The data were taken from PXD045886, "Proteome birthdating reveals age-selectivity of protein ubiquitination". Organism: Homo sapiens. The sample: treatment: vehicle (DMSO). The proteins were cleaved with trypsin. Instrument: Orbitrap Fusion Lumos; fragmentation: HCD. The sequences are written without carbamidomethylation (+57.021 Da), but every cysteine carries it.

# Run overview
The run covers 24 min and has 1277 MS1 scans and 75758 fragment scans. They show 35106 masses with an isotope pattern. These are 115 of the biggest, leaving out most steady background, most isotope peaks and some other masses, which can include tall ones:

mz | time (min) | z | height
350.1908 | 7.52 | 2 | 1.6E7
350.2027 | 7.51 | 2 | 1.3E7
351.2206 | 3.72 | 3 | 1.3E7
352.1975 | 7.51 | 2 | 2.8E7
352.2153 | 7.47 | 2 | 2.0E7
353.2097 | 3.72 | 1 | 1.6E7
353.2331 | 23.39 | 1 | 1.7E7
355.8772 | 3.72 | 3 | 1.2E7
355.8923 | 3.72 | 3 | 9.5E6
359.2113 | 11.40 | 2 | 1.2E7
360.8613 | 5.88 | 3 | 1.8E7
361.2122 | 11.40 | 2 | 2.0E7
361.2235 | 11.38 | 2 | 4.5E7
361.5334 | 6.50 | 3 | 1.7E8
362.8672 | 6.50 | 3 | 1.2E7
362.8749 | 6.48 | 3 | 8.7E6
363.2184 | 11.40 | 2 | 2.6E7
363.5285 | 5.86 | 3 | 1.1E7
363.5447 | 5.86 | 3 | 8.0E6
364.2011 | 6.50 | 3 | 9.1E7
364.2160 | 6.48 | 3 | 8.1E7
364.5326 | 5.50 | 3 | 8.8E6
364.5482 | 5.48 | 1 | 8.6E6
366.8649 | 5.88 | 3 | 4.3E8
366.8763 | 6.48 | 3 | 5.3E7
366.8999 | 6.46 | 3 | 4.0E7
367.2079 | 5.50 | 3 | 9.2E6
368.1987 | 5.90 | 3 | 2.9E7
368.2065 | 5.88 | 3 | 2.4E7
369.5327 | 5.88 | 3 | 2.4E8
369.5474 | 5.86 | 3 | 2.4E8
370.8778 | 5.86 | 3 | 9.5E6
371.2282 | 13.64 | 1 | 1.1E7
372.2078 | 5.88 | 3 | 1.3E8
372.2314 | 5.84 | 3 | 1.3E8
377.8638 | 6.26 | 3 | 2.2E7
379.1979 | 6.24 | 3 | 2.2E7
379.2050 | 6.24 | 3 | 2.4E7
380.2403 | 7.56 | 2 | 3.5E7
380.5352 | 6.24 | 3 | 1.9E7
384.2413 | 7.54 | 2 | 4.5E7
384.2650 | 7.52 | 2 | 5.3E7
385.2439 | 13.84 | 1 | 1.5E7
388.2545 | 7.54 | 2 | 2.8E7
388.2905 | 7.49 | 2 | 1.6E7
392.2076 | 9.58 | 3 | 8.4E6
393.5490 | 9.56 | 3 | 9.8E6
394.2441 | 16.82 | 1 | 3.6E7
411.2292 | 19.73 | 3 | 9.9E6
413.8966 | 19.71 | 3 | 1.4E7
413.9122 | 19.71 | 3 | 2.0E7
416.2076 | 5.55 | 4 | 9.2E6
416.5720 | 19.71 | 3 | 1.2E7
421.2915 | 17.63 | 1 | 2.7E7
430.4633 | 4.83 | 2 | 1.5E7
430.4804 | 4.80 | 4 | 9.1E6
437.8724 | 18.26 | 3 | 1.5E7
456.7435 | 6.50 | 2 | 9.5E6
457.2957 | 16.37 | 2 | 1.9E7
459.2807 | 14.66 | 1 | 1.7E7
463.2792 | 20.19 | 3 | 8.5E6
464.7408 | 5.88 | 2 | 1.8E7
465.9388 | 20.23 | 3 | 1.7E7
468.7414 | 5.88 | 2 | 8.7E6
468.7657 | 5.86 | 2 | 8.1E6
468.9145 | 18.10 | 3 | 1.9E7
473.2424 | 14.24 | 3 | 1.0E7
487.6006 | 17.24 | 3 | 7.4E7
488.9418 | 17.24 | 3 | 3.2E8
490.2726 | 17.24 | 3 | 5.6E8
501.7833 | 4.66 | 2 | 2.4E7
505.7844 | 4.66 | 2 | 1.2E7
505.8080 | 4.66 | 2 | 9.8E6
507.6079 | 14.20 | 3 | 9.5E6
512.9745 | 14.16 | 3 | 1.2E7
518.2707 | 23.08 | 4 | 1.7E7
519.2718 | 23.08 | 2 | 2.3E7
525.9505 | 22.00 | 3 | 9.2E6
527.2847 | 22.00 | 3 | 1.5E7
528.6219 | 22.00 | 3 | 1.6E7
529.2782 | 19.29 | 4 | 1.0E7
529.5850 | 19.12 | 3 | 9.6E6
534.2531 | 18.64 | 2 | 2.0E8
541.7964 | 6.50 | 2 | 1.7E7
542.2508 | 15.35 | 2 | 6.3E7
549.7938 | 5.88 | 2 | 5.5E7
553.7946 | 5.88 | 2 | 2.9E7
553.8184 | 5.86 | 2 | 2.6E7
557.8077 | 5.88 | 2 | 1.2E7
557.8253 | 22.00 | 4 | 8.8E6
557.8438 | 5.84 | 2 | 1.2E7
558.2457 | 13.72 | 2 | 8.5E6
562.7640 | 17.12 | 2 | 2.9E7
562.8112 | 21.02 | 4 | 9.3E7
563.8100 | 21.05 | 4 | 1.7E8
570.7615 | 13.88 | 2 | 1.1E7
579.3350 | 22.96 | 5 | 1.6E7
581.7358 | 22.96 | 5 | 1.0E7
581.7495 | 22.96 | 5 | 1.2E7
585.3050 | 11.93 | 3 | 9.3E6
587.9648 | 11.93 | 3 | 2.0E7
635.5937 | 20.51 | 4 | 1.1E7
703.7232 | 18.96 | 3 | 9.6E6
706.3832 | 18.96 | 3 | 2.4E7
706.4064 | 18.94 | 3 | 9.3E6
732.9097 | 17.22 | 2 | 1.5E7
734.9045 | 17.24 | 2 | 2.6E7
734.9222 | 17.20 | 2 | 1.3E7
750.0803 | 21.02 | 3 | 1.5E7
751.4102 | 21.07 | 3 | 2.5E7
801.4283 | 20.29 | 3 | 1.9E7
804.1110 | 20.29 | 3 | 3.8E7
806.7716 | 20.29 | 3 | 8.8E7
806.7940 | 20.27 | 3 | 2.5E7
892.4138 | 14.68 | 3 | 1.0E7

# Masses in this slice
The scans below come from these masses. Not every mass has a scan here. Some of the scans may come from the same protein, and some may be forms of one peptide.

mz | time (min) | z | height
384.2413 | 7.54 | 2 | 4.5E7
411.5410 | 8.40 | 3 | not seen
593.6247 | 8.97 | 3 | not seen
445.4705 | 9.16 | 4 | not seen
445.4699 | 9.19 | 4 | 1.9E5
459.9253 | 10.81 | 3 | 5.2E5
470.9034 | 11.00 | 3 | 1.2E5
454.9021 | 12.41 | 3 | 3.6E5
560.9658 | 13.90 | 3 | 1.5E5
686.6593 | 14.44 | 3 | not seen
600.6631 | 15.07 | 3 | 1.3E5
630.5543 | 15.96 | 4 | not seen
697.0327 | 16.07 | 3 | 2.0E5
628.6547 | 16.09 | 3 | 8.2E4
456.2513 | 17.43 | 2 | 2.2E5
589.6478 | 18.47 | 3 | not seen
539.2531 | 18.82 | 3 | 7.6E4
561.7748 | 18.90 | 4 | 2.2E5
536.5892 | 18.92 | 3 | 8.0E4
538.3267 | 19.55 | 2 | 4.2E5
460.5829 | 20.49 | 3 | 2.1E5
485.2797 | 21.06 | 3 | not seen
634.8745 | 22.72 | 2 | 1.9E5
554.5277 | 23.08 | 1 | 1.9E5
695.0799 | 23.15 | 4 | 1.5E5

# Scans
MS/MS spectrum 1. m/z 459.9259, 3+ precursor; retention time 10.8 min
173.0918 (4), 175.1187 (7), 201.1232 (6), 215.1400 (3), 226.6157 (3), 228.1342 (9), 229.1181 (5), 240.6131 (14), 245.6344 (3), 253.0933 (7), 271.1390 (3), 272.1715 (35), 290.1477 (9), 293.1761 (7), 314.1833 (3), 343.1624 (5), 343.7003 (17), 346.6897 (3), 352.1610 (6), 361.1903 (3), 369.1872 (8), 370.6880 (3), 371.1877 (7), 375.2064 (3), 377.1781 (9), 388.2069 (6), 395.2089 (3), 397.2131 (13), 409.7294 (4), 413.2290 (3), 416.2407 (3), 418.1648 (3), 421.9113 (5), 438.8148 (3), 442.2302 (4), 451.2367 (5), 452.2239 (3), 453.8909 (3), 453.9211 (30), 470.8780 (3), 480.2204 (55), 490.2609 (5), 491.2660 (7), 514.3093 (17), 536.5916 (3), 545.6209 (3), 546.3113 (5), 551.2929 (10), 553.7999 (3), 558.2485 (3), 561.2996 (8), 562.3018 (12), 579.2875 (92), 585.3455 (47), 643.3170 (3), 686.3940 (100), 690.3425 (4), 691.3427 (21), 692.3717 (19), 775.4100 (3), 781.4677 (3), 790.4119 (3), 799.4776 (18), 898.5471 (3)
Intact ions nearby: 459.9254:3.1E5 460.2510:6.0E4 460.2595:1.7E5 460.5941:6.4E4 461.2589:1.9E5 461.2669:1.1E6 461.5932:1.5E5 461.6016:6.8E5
Match: HDVQVLTAK(gg)PR
Estimated probability: 0.99
Protein: Chondroitin sulfate proteoglycan 4 (CSPG4, Q6UVK1)
Fragment ions:
m/z 173.0918: int TA
m/z 175.1187: y1
m/z 215.1400: int LT
m/z 228.1342: int VQ
m/z 240.6131: b4(2+)
m/z 253.0933: b2
m/z 272.1715: y2
m/z 290.1477: b5(2+)
m/z 293.1761: y4(2+)
m/z 314.1833: int AK(gg)
m/z 343.1624: int DVQ
m/z 343.7003: y5(2+)
m/z 346.6897: b6(2+)
m/z 352.1610: b3
m/z 388.2069: b7-H2O(2+)
m/z 397.2131: b7(2+)
m/z 442.2302: int DVQV
m/z 452.2239: a4
m/z 453.9211: precursor-H2O(3+)
m/z 480.2204: b4
m/z 514.3093: y3
m/z 551.2929: a5
m/z 553.7999: b9(2+)
m/z 579.2875: b5
m/z 585.3455: y4
m/z 686.3940: y5
m/z 692.3717: b6
m/z 775.4100: b7-H2O
m/z 781.4677: y6-H2O
m/z 799.4776: y6
m/z 898.5471: y7

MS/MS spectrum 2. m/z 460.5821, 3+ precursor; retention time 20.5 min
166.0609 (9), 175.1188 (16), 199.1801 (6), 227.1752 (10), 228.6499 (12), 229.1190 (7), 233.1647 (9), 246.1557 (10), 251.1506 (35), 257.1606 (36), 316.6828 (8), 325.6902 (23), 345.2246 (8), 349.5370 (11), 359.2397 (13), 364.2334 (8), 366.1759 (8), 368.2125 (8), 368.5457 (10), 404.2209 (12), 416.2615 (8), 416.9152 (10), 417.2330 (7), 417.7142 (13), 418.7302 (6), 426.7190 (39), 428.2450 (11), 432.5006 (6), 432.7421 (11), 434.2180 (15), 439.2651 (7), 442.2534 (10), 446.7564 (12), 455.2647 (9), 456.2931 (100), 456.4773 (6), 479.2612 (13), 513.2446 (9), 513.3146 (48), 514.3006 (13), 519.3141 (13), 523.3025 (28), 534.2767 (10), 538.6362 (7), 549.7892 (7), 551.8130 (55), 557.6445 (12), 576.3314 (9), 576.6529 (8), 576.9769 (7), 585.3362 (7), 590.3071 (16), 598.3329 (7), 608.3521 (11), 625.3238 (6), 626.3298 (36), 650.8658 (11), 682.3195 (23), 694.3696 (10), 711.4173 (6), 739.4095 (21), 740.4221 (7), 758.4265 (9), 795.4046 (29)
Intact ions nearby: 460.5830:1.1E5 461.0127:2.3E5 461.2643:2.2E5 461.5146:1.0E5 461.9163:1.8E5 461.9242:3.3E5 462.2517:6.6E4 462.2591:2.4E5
Match: K(gg)YFELEPLAR
Estimated probability: 0.99
Protein: ADP-ribosylation factor-like protein 15 (ARL15, Q9NXU5)
Fragment ions:
m/z 175.1188: y1
m/z 228.6499: y4(2+)
m/z 246.1557: y2
m/z 359.2397: y3
m/z 439.2651: y4-NH3
m/z 456.2931: y4
m/z 585.3362: y5
m/z 682.3195: b4
m/z 795.4046: b5

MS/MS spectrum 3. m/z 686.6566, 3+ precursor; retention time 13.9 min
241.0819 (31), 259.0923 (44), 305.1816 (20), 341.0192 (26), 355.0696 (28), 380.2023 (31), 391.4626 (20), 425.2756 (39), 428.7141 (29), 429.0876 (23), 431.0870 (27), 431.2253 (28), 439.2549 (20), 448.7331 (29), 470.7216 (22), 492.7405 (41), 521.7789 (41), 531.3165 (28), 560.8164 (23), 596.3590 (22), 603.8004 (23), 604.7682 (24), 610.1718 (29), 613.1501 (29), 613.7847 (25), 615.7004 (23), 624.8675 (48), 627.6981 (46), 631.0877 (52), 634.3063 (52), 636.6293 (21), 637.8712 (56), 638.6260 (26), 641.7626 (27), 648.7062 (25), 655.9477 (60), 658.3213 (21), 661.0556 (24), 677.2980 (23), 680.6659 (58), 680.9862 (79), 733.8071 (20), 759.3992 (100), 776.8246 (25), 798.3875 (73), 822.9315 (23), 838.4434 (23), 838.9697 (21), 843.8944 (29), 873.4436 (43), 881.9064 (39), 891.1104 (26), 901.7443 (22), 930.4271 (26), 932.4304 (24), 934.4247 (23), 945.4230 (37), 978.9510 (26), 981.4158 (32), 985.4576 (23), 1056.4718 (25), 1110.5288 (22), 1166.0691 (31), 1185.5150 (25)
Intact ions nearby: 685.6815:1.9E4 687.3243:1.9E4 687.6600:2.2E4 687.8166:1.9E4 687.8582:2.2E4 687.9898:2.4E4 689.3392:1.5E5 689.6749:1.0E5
Match: TPLLDEEEEENPDK(gg)ASK
Estimated probability: 0.85
Other candidates: TPLLDEEEEENPDKASK(gg) (0.10)
Protein: Plasma membrane calcium-transporting ATPase 4 (ATP2B4, P23634)
Fragment ions, assuming the first:
m/z 305.1816: y3
m/z 380.2023: y6(2+)
m/z 425.2756: b4
m/z 428.7141: y7-NH3(2+)
m/z 439.2549: int PLLD
m/z 492.7405: y8-H2O(2+)
m/z 759.3992: y6
m/z 798.3875: b7
m/z 873.4436: y7
m/z 930.4271: y15(2+)
m/z 978.9510: y16(2+)
m/z 985.4576: y8-NH3
m/z 1056.4718: b9
m/z 1185.5150: b10

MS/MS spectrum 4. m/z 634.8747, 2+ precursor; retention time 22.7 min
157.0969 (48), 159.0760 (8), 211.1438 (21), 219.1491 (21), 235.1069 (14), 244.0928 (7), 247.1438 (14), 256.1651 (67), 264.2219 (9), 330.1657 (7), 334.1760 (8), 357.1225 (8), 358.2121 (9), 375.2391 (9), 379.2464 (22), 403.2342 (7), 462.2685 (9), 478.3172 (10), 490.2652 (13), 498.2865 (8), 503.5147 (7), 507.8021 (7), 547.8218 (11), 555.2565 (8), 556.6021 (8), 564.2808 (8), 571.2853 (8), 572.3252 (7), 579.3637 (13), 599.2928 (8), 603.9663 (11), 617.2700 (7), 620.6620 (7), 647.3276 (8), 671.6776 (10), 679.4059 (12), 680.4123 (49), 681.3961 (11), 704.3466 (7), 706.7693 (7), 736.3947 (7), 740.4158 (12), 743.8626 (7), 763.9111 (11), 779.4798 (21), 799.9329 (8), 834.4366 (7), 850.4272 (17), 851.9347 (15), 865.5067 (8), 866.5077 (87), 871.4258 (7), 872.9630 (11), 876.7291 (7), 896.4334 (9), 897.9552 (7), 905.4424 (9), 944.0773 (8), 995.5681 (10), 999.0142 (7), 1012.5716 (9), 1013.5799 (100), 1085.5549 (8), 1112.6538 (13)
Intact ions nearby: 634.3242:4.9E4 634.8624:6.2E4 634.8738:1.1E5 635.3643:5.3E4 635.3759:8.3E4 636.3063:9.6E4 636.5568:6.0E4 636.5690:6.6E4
Match: GVVFSVTTVDLK(+4)
Estimated probability: 0.99
Protein: Chloride intracellular channel protein 4 (CLIC4, Q9Y696)
Fragment ions:
m/z 157.0969: b2
m/z 219.1491: int VF-CO
m/z 235.1069: int FS
m/z 247.1438: int VF
m/z 256.1651: b3
m/z 264.2219: y2
m/z 334.1760: int VFS
m/z 375.2391: a4
m/z 379.2464: y3
m/z 403.2342: b4
m/z 462.2685: a5
m/z 478.3172: y4
m/z 490.2652: b5
m/z 498.2865: y9-H2O(2+)
m/z 547.8218: y10-H2O(2+)
m/z 579.3637: y5
m/z 680.4123: y6
m/z 779.4798: y7
m/z 866.5077: y8
m/z 995.5681: y9-H2O
m/z 1013.5799: y9
m/z 1112.6538: y10

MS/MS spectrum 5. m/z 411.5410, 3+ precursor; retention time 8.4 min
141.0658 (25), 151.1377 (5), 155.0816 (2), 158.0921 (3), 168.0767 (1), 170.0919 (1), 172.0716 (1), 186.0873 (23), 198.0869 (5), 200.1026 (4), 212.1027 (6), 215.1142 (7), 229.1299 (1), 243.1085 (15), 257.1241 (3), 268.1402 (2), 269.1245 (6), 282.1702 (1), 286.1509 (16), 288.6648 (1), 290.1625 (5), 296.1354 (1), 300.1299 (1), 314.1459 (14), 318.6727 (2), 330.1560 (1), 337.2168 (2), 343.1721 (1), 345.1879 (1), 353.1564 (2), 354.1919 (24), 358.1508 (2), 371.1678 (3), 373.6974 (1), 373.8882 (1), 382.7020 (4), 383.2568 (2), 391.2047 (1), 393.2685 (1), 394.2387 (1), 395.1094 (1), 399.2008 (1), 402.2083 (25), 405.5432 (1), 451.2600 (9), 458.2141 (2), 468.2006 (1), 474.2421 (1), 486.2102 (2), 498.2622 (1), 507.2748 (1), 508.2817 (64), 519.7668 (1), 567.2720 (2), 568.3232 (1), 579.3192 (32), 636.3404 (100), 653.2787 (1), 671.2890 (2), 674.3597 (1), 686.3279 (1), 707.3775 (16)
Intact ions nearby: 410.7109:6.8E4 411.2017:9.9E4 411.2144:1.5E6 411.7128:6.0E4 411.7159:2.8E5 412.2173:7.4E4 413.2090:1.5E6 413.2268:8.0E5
Match: VGELCAGK(gg)ER
Estimated probability: 0.90
Protein: Vinculin (VCL, P18206)
Fragment ions:
m/z 158.0921: y1-NH3
m/z 286.1509: y2-H2O
m/z 405.5432: precursor-H2O(3+)
m/z 474.2421: y7(2+)
m/z 567.2720: y9(2+)
m/z 674.3597: y5

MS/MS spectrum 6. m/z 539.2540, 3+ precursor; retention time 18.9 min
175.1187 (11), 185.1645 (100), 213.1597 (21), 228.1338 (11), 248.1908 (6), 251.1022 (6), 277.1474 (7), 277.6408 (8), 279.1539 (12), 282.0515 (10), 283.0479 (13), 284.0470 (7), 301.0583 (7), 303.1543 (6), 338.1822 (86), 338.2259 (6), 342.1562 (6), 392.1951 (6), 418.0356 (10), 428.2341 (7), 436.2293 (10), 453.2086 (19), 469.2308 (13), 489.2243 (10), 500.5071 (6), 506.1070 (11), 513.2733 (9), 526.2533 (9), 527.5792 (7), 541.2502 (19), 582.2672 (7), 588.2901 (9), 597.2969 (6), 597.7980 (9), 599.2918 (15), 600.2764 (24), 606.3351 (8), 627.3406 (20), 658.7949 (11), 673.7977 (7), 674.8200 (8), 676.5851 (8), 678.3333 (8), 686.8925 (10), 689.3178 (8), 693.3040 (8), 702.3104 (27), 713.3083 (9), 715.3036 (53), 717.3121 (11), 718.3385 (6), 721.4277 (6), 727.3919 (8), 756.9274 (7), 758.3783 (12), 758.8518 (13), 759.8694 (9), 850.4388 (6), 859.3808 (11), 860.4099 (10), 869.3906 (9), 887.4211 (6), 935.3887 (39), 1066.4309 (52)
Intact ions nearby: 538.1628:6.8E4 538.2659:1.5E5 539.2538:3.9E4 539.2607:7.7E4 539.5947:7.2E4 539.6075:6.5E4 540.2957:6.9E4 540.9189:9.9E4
Match: unidentified

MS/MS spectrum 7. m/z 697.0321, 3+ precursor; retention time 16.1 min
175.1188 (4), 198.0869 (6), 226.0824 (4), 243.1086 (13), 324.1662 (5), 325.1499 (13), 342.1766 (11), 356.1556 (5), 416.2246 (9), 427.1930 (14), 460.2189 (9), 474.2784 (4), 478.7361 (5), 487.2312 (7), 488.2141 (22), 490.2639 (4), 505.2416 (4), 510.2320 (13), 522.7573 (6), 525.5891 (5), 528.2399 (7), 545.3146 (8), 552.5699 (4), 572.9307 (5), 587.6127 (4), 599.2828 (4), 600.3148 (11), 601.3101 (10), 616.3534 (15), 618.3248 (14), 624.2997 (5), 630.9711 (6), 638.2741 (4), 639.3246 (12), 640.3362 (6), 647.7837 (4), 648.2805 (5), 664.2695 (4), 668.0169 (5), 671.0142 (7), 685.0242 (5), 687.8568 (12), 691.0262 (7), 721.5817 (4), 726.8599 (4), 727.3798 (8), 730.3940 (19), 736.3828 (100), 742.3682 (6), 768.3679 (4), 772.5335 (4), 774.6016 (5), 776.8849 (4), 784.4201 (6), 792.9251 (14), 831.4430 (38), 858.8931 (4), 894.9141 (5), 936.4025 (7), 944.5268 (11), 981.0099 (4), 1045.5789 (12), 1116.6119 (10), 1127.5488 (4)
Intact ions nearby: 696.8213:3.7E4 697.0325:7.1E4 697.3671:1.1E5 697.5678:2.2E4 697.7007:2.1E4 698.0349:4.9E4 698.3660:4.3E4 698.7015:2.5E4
Match: QNVYIPGSNATLTNAAGK(gg)R
Estimated probability: 0.99
Protein: Protocadherin gamma-B7 (PCDHGB7, Q9Y5F8) (or a close relative)
Fragment ions:
m/z 175.1188: y1
m/z 226.0824: b2-NH3
m/z 243.1086: b2
m/z 324.1662: b3-H2O
m/z 325.1499: b3-NH3
m/z 342.1766: b3
m/z 356.1556: int PGSN
m/z 416.2246: y7(2+)
m/z 427.1930: int PGSNA
m/z 474.2784: y3
m/z 487.2312: b4-H2O
m/z 488.2141: b4-NH3
m/z 490.2639: int NVYI
m/z 505.2416: b4
m/z 528.2399: int PGSNAT
m/z 545.3146: y4
m/z 600.3148: b5-H2O
m/z 616.3534: y5
m/z 618.3248: b5
m/z 687.8568: y13(2+)
m/z 691.0262: precursor-H2O(3+)
m/z 727.3798: y14-H2O(2+)
m/z 730.3940: y6
m/z 736.3828: y14(2+)
m/z 792.9251: y15(2+)
m/z 831.4430: y7
m/z 944.5268: y8
m/z 981.0099: y18(2+)
m/z 1045.5789: y9
m/z 1116.6119: y10
m/z 1127.5488: b11-H2O

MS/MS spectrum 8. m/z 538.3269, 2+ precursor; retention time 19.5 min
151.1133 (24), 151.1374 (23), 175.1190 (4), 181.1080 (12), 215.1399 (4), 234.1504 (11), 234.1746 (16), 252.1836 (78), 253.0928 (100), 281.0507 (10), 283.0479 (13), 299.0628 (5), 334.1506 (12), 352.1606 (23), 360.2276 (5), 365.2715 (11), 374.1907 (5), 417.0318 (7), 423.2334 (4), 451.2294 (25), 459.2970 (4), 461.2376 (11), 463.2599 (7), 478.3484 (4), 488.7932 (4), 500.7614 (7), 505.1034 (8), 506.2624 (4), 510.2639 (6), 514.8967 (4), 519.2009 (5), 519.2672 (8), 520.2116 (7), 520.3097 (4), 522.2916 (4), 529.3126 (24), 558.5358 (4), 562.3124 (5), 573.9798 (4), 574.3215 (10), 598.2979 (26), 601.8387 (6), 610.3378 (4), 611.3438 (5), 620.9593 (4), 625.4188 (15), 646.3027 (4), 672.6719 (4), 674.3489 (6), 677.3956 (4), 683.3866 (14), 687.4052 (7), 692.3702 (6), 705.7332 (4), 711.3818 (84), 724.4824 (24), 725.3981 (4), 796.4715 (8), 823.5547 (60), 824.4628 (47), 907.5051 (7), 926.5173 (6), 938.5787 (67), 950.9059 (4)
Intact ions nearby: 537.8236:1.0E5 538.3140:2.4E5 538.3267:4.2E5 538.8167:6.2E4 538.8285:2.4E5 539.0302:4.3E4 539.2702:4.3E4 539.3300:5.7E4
Match: HDVVFLITK(+4)
Estimated probability: 0.99
Protein: Clathrin heavy chain 1 (CLTC, Q00610)
Fragment ions:
m/z 151.1374: y1
m/z 215.1399: int IT
m/z 234.1746: y2-H2O
m/z 252.1836: y2
m/z 253.0928: b2
m/z 334.1506: b3-H2O
m/z 352.1606: b3
m/z 360.2276: int VFL
m/z 365.2715: y3
m/z 423.2334: a4
m/z 451.2294: b4
m/z 459.2970: int VVFL
m/z 461.2376: int DVVF
m/z 463.2599: b8(2+)
m/z 478.3484: y4
m/z 529.3126: precursor-H2O(2+)
m/z 598.2979: b5
m/z 625.4188: y5
m/z 683.3866: a6
m/z 711.3818: b6
m/z 724.4824: y6
m/z 796.4715: a7
m/z 823.5547: y7
m/z 824.4628: b7
m/z 907.5051: b8-H2O
m/z 938.5787: y8

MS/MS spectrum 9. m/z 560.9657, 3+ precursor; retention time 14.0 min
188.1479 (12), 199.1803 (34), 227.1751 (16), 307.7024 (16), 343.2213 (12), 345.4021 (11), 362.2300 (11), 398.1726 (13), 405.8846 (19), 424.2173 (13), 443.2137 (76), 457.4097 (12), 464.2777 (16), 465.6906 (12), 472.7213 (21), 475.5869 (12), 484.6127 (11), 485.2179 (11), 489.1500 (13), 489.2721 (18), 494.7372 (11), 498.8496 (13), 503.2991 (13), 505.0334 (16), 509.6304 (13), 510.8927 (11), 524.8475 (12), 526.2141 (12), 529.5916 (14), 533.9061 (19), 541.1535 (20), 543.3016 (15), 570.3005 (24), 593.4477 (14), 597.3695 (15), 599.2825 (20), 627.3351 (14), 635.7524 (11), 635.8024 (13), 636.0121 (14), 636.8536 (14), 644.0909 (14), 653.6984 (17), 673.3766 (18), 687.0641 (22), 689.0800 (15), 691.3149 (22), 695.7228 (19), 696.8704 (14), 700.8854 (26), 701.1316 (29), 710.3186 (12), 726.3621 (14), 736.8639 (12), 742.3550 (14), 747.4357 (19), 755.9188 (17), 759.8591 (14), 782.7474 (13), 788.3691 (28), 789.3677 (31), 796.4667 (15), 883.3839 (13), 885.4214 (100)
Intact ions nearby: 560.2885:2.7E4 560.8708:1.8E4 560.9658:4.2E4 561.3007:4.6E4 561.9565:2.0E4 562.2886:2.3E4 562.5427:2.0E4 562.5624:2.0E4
Match: ILK(gg)QQAPPNTDWR
Estimated probability: 0.90
Protein: Protocadherin gamma-B7 (PCDHGB7, Q9Y5F8)
Fragment ions:
m/z 199.1803: a2
m/z 227.1751: b2
m/z 443.2137: y7(2+)
m/z 570.3005: int K(gg)QQA
m/z 597.3695: b4
m/z 691.3149: y5
m/z 788.3691: y6
m/z 796.4667: b6
m/z 885.4214: y7

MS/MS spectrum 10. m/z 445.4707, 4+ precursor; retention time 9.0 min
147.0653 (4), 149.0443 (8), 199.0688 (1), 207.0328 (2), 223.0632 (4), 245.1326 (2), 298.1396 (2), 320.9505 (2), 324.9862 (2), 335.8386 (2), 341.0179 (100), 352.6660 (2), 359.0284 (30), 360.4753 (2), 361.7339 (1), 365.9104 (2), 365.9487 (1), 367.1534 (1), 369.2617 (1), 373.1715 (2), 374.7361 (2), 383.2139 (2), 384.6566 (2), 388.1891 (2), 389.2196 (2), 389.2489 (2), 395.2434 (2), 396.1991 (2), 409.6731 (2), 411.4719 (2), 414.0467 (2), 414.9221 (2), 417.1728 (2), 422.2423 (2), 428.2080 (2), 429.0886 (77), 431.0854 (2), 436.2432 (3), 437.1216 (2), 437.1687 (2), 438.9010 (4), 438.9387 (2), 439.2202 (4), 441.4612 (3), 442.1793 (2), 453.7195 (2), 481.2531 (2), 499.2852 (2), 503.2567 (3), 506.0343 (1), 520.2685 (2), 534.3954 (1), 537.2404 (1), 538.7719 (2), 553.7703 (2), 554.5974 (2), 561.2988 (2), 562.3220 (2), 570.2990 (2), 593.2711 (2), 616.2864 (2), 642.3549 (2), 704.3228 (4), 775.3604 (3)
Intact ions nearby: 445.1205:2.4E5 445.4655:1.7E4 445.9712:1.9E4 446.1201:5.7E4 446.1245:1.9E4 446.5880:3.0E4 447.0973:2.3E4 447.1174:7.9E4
Match: DKYEPAAVSEQGDKK(gg)
Estimated probability: 0.70
Other candidates: DKYEPAAVSEQGDK(gg)K (0.20)
Protein: Sodium/potassium-transporting ATPase subunit alpha-1 (ATP1A1, P05023)
Fragment ions, assuming the first:
m/z 352.6660: b6(2+)
m/z 389.2489: y2
m/z 537.2404: b10-NH3(2+)
m/z 561.2988: y4
m/z 704.3228: b6
m/z 775.3604: b7

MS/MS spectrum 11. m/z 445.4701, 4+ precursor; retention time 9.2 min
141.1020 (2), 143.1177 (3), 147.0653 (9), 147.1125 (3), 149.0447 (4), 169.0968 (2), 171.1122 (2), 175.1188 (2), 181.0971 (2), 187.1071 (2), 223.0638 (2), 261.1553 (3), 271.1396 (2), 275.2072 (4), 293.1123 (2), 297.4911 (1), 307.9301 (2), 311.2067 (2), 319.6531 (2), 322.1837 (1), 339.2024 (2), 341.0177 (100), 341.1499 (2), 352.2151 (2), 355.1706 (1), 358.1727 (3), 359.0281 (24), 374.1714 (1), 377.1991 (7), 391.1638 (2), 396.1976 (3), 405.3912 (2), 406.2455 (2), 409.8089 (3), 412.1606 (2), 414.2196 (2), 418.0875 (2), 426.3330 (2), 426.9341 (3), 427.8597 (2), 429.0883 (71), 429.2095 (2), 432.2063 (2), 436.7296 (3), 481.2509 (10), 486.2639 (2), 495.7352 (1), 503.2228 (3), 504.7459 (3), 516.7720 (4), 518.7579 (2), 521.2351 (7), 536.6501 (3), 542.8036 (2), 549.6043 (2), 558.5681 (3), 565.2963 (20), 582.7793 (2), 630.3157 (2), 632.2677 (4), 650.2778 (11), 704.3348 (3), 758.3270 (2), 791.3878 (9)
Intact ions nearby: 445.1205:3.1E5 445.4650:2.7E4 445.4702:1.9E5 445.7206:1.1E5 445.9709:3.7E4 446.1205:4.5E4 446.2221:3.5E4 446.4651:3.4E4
Match: DK(gg)YEPAAVSEQGDKK
Estimated probability: 0.99
Protein: Sodium/potassium-transporting ATPase subunit alpha-1 (ATP1A1, P05023)
Fragment ions:
m/z 147.1125: y1
m/z 187.1071: y3-NH3(2+)
m/z 275.2072: y2
m/z 297.4911: y8(3+)
m/z 339.2024: int PAAV
m/z 358.1727: b2
m/z 374.1714: b5(2+)
m/z 377.1991: y11(3+)
m/z 396.1976: y7(2+)
m/z 429.2095: int QGDK
m/z 436.7296: y8-H2O(2+)
m/z 481.2509: y9(2+)
m/z 503.2228: b3-H2O
m/z 516.7720: y10(2+)
m/z 521.2351: b3
m/z 565.2963: y11(2+)
m/z 632.2677: b4-H2O
m/z 650.2778: b4
m/z 791.3878: y7

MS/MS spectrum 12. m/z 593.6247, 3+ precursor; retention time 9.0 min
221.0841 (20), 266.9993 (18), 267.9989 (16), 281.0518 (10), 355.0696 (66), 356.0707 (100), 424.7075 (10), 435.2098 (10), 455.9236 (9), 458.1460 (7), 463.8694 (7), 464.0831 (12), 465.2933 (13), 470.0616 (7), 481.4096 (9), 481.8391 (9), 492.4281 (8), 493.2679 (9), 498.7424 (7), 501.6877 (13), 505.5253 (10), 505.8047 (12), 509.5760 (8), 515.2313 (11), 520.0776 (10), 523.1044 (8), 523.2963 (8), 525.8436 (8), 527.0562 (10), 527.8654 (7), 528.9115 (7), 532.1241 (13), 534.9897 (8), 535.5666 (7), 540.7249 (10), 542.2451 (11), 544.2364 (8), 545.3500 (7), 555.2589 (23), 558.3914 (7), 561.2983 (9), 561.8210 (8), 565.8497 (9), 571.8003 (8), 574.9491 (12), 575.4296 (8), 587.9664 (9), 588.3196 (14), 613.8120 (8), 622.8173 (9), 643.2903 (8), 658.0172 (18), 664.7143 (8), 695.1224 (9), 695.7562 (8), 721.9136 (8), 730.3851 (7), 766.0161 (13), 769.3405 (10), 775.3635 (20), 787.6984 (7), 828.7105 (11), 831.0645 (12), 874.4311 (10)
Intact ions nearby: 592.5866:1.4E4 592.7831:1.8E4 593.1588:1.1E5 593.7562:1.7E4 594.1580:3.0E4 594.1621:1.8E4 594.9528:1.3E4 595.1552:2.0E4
Match: DKYEPAAVSEQGDK(gg)K
Estimated probability: 0.35
Other candidates: DKYEPAAVSEQGDKK(gg) (0.25)
Protein: Sodium/potassium-transporting ATPase subunit alpha-1 (ATP1A1, P05023), if the peptide is right
Fragment ions, assuming the first:
m/z 561.2983: y4
m/z 613.8120: y11-NH3(2+)
m/z 775.3635: b7
m/z 874.4311: b8

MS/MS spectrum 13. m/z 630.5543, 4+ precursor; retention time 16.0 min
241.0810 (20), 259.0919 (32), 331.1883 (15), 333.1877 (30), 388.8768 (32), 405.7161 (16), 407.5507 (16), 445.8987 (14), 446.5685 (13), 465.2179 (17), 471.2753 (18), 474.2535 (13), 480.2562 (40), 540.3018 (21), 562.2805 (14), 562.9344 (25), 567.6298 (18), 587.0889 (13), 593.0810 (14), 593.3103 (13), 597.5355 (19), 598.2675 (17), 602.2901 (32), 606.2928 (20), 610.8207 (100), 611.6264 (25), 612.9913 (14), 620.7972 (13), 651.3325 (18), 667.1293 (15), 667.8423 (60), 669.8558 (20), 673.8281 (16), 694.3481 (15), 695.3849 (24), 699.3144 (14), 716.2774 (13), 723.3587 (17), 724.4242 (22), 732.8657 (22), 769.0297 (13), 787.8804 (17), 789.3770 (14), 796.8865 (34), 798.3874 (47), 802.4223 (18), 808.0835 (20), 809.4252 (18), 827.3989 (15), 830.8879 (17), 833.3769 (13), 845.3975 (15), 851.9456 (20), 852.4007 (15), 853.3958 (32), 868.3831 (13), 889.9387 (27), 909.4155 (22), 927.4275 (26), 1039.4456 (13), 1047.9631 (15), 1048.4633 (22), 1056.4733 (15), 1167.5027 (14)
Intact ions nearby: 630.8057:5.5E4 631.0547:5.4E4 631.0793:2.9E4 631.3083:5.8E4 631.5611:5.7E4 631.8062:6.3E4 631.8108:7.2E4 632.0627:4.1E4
Against scan 3, the neutral mass is about 461.24 Da heavier. Shared peaks include that scan's b7 and b9. Shifted by that mass, divided by the ion's charge: scan 3's y6(2+) to 610.8207 (y10(2+) here).
Match: TPLLDEEEEENPDKASK(gg)FGTR
Estimated probability: 0.70
Other candidates: TPLLDEEEEENPDK(gg)ASKFGTR (0.25)
Protein: Plasma membrane calcium-transporting ATPase 4 (ATP2B4, P23634)
Fragment ions, assuming the first:
m/z 333.1877: y3
m/z 407.5507: y10(3+)
m/z 480.2562: y4
m/z 540.3018: b5
m/z 610.8207: y10(2+)
m/z 651.3325: b6-H2O
m/z 667.8423: y11(2+)
m/z 723.3587: y12-H2O(2+)
m/z 787.8804: y13-H2O(2+)
m/z 796.8865: y13(2+)
m/z 798.3874: b7
m/z 809.4252: y6
m/z 852.4007: y14-H2O(2+)
m/z 909.4155: b8-H2O
m/z 927.4275: b8
m/z 1039.4456: y17-NH3(2+)
m/z 1047.9631: y17(2+)
m/z 1048.4633: y17(2+) iso1
m/z 1056.4733: b9
m/z 1167.5027: b10-H2O

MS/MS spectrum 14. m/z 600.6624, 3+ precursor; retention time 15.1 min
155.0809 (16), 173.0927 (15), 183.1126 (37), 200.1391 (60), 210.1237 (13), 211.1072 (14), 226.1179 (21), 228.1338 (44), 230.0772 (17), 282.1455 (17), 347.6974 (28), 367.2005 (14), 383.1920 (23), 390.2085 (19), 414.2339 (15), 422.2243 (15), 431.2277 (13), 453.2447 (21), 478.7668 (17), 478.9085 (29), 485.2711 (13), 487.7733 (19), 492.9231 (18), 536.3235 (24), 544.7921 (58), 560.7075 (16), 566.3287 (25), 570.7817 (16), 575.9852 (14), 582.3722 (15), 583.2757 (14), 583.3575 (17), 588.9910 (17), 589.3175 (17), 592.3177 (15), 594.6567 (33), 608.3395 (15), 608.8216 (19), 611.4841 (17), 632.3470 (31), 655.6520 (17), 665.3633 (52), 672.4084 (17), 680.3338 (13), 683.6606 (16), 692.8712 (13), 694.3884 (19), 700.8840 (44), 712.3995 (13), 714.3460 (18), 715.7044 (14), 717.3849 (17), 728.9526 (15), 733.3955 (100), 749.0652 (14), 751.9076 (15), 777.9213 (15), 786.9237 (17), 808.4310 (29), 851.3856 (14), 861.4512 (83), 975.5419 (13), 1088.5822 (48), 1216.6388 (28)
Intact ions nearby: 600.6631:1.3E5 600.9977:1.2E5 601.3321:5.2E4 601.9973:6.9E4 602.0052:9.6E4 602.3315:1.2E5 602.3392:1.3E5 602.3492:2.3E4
Match: QVATALQNLQTK(gg)TNR
Estimated probability: 0.99
Protein: Vinculin (VCL, P18206)
Fragment ions:
m/z 155.0809: int AT-H2O
m/z 173.0927: int AT
m/z 200.1391: a2
m/z 210.1237: b2-H2O
m/z 211.1072: b2-NH3
m/z 228.1338: b2
m/z 282.1455: b3-NH3
m/z 367.2005: y5(2+)
m/z 383.1920: b4-NH3
m/z 390.2085: y3
m/z 414.2339: int TALQ
m/z 422.2243: y6-H2O(2+)
m/z 431.2277: y6(2+)
m/z 453.2447: b5-H2O
m/z 478.7668: y7-H2O(2+)
m/z 487.7733: y7(2+)
m/z 544.7921: y8(2+)
m/z 566.3287: b6-H2O
m/z 594.6567: precursor-H2O(3+)
m/z 608.8216: y9(2+)
m/z 632.3470: y4
m/z 665.3633: y10(2+)
m/z 694.3884: b7-H2O
m/z 700.8840: y11(2+)
m/z 712.3995: b7
m/z 733.3955: y5
m/z 777.9213: y13-H2O(2+)
m/z 786.9237: y13(2+)
m/z 808.4310: b8-H2O
m/z 861.4512: y6
m/z 1088.5822: y8
m/z 1216.6388: y9

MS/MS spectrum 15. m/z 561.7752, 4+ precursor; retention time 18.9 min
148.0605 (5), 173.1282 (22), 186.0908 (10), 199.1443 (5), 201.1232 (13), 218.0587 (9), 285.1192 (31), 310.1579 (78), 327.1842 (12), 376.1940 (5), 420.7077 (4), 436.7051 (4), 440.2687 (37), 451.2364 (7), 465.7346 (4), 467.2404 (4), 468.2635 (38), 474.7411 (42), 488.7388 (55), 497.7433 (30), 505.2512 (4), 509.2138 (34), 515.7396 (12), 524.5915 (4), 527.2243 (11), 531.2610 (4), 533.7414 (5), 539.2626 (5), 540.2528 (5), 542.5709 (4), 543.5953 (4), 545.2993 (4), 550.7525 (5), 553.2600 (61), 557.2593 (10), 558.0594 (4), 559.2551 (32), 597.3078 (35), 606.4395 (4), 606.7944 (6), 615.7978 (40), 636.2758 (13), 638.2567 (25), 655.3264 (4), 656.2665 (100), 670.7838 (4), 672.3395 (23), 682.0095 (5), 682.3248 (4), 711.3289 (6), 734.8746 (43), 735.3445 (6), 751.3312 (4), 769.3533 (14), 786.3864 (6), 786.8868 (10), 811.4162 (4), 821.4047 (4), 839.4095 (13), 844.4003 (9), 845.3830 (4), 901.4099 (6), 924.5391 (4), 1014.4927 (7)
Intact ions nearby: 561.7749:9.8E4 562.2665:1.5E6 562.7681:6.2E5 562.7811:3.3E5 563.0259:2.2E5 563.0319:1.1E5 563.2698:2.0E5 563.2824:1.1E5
Match: SLDK(gg)DPMLLSGTHVMEGSGR
Estimated probability: 0.99
Protein: Plasma membrane calcium-transporting ATPase 4 (ATP2B4, P23634)
Fragment ions:
m/z 173.1282: a2
m/z 201.1232: b2
m/z 376.1940: y4
m/z 436.7051: y8(2+)
m/z 515.7396: y10(2+)
m/z 524.5915: y15(3+)
m/z 559.2551: y11(2+)
m/z 606.7944: y12-H2O(2+)
m/z 615.7978: y12(2+)
m/z 636.2758: y6
m/z 672.3395: y13(2+)
m/z 735.3445: y7
m/z 786.3864: y15(2+)
m/z 786.8868: y15(2+) iso1
m/z 901.4099: b7
m/z 1014.4927: b8

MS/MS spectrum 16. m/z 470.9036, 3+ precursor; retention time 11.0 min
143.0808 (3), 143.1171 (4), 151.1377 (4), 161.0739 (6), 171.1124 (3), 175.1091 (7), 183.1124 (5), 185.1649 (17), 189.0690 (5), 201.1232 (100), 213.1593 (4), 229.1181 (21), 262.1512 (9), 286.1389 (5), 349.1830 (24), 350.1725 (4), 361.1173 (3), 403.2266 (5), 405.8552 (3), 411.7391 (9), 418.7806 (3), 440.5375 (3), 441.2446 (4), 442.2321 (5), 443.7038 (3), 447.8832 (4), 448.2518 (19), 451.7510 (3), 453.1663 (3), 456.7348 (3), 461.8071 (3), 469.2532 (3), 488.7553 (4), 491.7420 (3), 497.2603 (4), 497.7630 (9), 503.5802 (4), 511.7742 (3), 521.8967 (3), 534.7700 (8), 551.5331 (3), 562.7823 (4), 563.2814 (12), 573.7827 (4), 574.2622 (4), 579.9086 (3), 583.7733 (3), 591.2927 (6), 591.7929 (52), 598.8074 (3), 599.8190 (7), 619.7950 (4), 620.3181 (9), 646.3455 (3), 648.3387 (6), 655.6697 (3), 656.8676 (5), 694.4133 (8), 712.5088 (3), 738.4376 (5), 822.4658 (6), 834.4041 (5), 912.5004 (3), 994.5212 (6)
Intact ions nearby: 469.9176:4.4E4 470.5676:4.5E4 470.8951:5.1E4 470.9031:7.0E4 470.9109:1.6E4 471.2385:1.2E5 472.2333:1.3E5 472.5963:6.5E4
Match: DLNMDCVVAEIK(+4)
Estimated probability: 0.85
Fragment ions:
m/z 143.1171: int VA-CO
m/z 151.1377: y1
m/z 171.1124: int VA
m/z 201.1232: a2
m/z 229.1181: b2
m/z 361.1173: int NMD
m/z 403.2266: y7-NH3(2+)
m/z 411.7391: y7(2+)
m/z 469.2532: y8(2+)
m/z 534.7700: y9(2+)
m/z 591.7929: y10(2+)
m/z 648.3387: y11(2+)
m/z 822.4658: y7

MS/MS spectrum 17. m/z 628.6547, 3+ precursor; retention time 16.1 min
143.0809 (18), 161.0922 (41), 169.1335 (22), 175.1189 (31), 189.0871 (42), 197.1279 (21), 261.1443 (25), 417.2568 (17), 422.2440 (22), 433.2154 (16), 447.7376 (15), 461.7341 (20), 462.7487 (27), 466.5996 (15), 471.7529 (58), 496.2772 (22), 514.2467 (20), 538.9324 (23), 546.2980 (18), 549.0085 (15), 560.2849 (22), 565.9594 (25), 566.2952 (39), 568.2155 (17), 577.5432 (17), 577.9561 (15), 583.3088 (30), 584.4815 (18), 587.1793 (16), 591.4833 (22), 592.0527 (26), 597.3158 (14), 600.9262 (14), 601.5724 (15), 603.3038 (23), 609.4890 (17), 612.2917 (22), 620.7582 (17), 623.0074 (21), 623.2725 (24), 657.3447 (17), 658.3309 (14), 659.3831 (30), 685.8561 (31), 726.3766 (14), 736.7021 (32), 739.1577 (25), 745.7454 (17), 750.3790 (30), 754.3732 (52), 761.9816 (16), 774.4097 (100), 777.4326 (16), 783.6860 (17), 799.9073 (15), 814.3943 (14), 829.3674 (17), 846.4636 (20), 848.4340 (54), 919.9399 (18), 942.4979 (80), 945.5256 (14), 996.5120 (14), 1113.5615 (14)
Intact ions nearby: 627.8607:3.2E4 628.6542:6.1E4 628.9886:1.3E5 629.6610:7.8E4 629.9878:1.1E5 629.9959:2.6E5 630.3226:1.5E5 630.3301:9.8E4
Match: TSPVEGLSGNPADLEK(gg)R
Estimated probability: 0.99
Protein: Plasma membrane calcium-transporting ATPase 4 (ATP2B4, P23634)
Fragment ions:
m/z 161.0922: a2
m/z 175.1189: y1
m/z 189.0871: b2
m/z 417.2568: y2
m/z 462.7487: y7-H2O(2+)
m/z 471.7529: y7(2+)
m/z 496.2772: int PVEGL
m/z 514.2467: b5
m/z 546.2980: y3
m/z 565.9594: y15(3+)
m/z 566.2952: y15(3+) iso1
m/z 583.3088: int PVEGLS
m/z 657.3447: y11(2+)
m/z 659.3831: y4
m/z 685.8561: y12(2+)
m/z 750.3790: y13(2+)
m/z 774.4097: y5
m/z 799.9073: y14(2+)
m/z 848.4340: y15(2+)
m/z 942.4979: y7
m/z 1113.5615: y9

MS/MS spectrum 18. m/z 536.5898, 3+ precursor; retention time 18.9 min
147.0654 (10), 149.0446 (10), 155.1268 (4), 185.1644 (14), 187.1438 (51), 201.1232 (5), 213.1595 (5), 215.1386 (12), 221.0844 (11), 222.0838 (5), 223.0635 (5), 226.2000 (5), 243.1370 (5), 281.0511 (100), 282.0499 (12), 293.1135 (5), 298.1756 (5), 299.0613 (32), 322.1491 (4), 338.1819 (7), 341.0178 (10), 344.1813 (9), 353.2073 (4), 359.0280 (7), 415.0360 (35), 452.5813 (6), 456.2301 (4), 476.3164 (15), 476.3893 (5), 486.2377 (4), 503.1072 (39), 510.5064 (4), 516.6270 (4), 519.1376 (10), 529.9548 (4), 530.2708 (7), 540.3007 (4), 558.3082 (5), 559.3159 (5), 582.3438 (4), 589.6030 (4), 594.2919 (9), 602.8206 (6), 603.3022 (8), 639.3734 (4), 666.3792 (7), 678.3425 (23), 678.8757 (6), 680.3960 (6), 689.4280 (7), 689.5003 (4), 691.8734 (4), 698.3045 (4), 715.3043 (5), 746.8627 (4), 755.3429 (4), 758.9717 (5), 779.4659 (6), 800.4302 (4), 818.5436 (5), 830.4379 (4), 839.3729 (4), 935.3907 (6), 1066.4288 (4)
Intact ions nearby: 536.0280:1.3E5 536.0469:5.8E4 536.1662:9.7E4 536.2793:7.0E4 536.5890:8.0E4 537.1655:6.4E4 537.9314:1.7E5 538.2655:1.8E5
Match: VLSK(gg)MGYDFDYR
Estimated probability: 0.90
Protein: Adenylate cyclase type 9 (ADCY9, O60503)
Fragment ions:
m/z 185.1644: a2
m/z 213.1595: b2
m/z 338.1819: y2
m/z 698.3045: y10(2+)
m/z 715.3043: y5
m/z 935.3907: y7
m/z 1066.4288: y8

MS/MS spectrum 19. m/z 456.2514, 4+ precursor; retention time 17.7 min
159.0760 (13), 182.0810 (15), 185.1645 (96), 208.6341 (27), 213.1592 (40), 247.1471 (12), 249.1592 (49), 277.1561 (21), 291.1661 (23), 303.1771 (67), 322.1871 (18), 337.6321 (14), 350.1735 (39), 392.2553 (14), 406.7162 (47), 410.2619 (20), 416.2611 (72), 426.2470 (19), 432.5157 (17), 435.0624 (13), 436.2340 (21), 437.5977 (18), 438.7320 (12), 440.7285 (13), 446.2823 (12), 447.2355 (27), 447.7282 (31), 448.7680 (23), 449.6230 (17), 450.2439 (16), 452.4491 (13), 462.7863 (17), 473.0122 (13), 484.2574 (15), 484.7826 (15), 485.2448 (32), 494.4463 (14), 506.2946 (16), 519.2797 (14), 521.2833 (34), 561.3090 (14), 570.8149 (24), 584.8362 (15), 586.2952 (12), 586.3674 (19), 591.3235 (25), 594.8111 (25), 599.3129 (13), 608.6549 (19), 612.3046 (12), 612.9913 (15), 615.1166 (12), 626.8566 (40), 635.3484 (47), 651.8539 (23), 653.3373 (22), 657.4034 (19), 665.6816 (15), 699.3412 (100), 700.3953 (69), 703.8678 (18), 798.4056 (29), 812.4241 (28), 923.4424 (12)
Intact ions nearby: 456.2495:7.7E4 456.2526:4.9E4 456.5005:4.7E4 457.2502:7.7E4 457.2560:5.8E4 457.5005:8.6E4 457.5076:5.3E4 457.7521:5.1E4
Match: AHIAQLCEK(gg)AGLLQR
Estimated probability: 0.99
Protein: Clathrin heavy chain 1 (CLTC, Q00610)
Fragment ions:
m/z 208.6341: y3(2+)
m/z 303.1771: y2
m/z 322.1871: b3
m/z 416.2611: y3
m/z 521.2833: b5
m/z 586.2952: y9-NH3(2+)
m/z 586.3674: y5
m/z 594.8111: y9(2+)
m/z 657.4034: y6
m/z 703.8678: b12(2+)
m/z 923.4424: b8

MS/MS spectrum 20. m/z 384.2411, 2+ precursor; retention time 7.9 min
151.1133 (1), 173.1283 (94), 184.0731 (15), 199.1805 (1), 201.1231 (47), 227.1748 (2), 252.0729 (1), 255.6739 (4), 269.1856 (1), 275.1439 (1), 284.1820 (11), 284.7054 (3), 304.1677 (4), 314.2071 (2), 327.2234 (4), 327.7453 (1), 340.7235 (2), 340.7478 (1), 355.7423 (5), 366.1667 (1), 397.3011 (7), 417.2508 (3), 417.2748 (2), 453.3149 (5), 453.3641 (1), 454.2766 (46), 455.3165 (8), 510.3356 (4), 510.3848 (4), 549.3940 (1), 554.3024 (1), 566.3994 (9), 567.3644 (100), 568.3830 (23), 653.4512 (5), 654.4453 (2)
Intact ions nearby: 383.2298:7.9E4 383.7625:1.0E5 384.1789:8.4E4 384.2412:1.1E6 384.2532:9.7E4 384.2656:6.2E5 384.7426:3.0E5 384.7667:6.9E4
Match: SILLHGK
Estimated probability: 0.40
Protein: Sodium/potassium-transporting ATPase subunit alpha-1 (ATP1A1, P05023), if the peptide is right
Fragment ions:
m/z 173.1283: a2
m/z 199.1805: int IL-CO
m/z 201.1231: b2
m/z 227.1748: int IL
m/z 284.1820: y5(2+)
m/z 314.2071: b3
m/z 340.7235: y6(2+)
m/z 454.2766: y4
m/z 567.3644: y5

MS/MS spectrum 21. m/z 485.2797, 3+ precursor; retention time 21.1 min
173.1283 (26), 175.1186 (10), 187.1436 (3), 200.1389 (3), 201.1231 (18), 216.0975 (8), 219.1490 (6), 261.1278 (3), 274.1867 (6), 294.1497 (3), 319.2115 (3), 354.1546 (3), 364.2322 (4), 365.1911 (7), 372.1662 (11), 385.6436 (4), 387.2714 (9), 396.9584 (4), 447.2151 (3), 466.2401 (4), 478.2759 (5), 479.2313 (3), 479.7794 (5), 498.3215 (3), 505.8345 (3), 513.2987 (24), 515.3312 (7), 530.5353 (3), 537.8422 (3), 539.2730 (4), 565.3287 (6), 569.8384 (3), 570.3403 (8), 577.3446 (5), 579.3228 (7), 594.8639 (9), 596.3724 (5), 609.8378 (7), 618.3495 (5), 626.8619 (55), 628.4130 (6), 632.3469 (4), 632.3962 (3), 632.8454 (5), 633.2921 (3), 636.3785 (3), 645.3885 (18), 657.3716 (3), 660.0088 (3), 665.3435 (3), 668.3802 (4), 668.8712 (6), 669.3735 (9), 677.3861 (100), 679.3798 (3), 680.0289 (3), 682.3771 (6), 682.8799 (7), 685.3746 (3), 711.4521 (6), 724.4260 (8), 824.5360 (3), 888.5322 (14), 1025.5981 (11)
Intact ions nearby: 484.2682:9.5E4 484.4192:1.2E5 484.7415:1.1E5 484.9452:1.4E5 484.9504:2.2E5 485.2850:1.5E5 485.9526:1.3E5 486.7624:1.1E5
Match: VTNLHLM(ox)LQLVR with an M+1 precursor
Estimated probability: 0.50
Other candidates: VTN(deam)LHLM(ox)LQLVR (0.10)
Protein: General vesicular transport factor p115 (USO1, O60763), if the peptide is right
Fragment ions, assuming the first:
m/z 173.1283: a2
m/z 175.1186: y1
m/z 201.1231: b2
m/z 216.0975: int TN
m/z 261.1278: int LM(ox)
m/z 274.1867: y2
m/z 364.2322: int LHL
m/z 365.1911: int NLH
m/z 387.2714: y3
m/z 466.2401: int TNLH
m/z 478.2759: int NLHL
m/z 513.2987: y8(2+)
m/z 515.3312: y4
m/z 537.8422: y9-CH4SO(2+)
m/z 569.8384: y9(2+)
m/z 570.3403: y9(2+) iso1
m/z 594.8639: y10-CH4SO(2+)
m/z 618.3495: y10-NH3(2+)
m/z 626.8619: y10(2+)
m/z 628.4130: y5
m/z 645.3885: y11-CH4SO(2+)
m/z 668.3802: y11-H2O(2+)
m/z 668.8712: y11-NH3(2+)
m/z 669.3735: y11-NH3(2+) iso1
m/z 677.3861: y11(2+)
m/z 711.4521: y6-CH4SO
m/z 824.5360: y7-CH4SO
m/z 888.5322: y7
m/z 1025.5981: y8

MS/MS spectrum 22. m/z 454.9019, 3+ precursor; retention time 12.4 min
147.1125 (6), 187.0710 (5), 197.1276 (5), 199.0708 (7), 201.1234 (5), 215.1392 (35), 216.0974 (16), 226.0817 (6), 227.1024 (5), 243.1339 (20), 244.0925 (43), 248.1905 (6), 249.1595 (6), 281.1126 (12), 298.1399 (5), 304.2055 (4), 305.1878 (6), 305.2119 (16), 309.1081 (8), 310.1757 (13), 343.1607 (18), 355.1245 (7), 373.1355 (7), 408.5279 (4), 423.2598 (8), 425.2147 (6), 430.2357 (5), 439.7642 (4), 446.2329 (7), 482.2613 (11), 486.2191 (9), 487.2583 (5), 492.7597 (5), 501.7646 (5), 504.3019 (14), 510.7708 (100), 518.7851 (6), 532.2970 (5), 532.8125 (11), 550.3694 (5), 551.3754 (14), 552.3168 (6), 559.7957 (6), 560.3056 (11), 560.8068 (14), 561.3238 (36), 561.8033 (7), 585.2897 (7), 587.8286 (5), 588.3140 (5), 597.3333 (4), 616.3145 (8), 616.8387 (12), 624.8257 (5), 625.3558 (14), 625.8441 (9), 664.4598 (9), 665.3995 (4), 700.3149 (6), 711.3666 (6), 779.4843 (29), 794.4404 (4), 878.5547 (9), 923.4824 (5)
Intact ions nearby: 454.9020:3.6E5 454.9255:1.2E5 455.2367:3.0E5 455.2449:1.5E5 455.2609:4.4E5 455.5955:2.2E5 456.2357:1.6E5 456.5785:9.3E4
Match: NEVPEEK(gg)LYK
Estimated probability: 0.99
Protein: Plasma membrane calcium-transporting ATPase 4 (ATP2B4, P23634)
Fragment ions:
m/z 147.1125: y1
m/z 216.0974: a2
m/z 226.0817: b2-H2O
m/z 244.0925: b2
m/z 310.1757: y2
m/z 343.1607: b3
m/z 423.2598: y3
m/z 501.7646: y7-H2O(2+)
m/z 510.7708: y7(2+)
m/z 560.3056: y8(2+)
m/z 560.8068: y8(2+) iso1
m/z 616.3145: y9-NH3(2+)
m/z 624.8257: y9(2+)
m/z 665.3995: y4
m/z 711.3666: int PEEK(gg)L
m/z 794.4404: y5
m/z 923.4824: y6

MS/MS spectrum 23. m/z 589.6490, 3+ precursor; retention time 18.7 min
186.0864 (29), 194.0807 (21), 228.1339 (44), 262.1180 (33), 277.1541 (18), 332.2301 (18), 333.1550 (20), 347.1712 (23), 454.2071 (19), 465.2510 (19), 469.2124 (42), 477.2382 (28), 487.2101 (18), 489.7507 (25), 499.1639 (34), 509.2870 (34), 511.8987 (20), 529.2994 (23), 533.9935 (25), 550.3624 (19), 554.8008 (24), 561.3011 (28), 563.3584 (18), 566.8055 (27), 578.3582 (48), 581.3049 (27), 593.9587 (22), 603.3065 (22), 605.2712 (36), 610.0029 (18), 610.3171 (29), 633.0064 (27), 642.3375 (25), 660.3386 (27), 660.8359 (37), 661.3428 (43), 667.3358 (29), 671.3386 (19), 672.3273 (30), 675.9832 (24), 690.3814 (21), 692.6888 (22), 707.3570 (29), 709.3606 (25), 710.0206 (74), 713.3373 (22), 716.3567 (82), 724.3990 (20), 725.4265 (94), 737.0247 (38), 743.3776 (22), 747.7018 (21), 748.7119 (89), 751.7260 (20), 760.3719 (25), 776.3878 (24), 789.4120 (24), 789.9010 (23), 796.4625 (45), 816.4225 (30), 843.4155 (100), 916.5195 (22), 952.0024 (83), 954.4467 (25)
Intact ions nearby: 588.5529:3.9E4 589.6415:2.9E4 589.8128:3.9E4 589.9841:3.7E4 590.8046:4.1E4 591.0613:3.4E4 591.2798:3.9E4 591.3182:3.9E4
Match: K(+4)FNALFAQGNYSEAAK(+4)
Estimated probability: 0.70
Protein: Clathrin heavy chain 1 (CLTC, Q00610), if the peptide is right
Fragment ions:
m/z 477.2382: y9-H2O(2+)
m/z 509.2870: y5
m/z 550.3624: a5
m/z 578.3582: b5
m/z 725.4265: b6
m/z 796.4625: b7
m/z 843.4155: y8
m/z 954.4467: y9-NH3

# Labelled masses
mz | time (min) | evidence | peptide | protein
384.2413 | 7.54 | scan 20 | SILLHGK (only a guess) | ATP1A1, if the peptide is right
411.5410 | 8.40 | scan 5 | VGELCAGK(gg)ER | VCL
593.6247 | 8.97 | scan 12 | DKYEPAAVSEQGDK(gg)K (only a guess) | ATP1A1, if the peptide is right
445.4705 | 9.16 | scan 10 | DKYEPAAVSEQGDKK(gg) (site uncertain) | ATP1A1
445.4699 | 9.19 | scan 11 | DK(gg)YEPAAVSEQGDKK | ATP1A1
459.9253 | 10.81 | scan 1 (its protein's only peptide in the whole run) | HDVQVLTAK(gg)PR | CSPG4 (rests on one peptide)
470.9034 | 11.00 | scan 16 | DLNMDCVVAEIK(+4) | -
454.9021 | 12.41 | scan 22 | NEVPEEK(gg)LYK | ATP2B4
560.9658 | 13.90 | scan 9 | ILK(gg)QQAPPNTDWR | PCDHGB7
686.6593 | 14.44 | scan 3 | TPLLDEEEEENPDK(gg)ASK (site uncertain) | ATP2B4
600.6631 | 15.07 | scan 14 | QVATALQNLQTK(gg)TNR | VCL
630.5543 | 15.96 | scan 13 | TPLLDEEEEENPDKASK(gg)FGTR (site uncertain) | ATP2B4
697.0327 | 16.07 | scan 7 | QNVYIPGSNATLTNAAGK(gg)R | PCDHGB7 (or a close relative)
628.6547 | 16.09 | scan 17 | TSPVEGLSGNPADLEK(gg)R | ATP2B4
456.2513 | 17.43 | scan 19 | AHIAQLCEK(gg)AGLLQR | CLTC
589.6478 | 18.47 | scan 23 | K(+4)FNALFAQGNYSEAAK(+4) (uncertain) | CLTC, if the peptide is right
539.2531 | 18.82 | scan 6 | unknown | -
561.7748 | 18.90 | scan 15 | SLDK(gg)DPMLLSGTHVMEGSGR | ATP2B4
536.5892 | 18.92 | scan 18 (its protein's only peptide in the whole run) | VLSK(gg)MGYDFDYR | ADCY9 (rests on one peptide)
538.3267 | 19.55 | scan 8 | HDVVFLITK(+4) | CLTC
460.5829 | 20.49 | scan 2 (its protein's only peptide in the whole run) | K(gg)YFELEPLAR | ARL15 (rests on one peptide)
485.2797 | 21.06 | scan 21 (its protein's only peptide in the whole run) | VTNLHLM(ox)LQLVR with an M+1 precursor (uncertain) | USO1, if the peptide is right (rests on one peptide)
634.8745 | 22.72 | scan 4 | GVVFSVTTVDLK(+4) | CLIC4
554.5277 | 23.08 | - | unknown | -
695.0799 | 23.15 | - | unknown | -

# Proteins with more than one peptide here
- Scans 3, 13, 15, 17 and 22: 5 peptides of Plasma membrane calcium-transporting ATPase 4 (ATP2B4, P23634). These scans cover residues 60-76, 249-268, 555-564 and 1181-1201 of its 1241 residues.
- Scans 5 and 14: 2 peptides of Vinculin (VCL, P18206). These scans cover residues 309-318 and 465-479 of its 1134 residues.
- Scans 7 and 9: 2 peptides of Protocadherin gamma-B7 (PCDHGB7, Q9Y5F8). These scans cover residues 802-814 and 890-908 of its 929 residues. 1 of the peptides could also come from a close relative.
- Scans 8 and 19: 2 peptides of Clathrin heavy chain 1 (CLTC, Q00610). These scans cover residues 270-278 and 611-625 of its 1675 residues. Scan 23 may belong here too.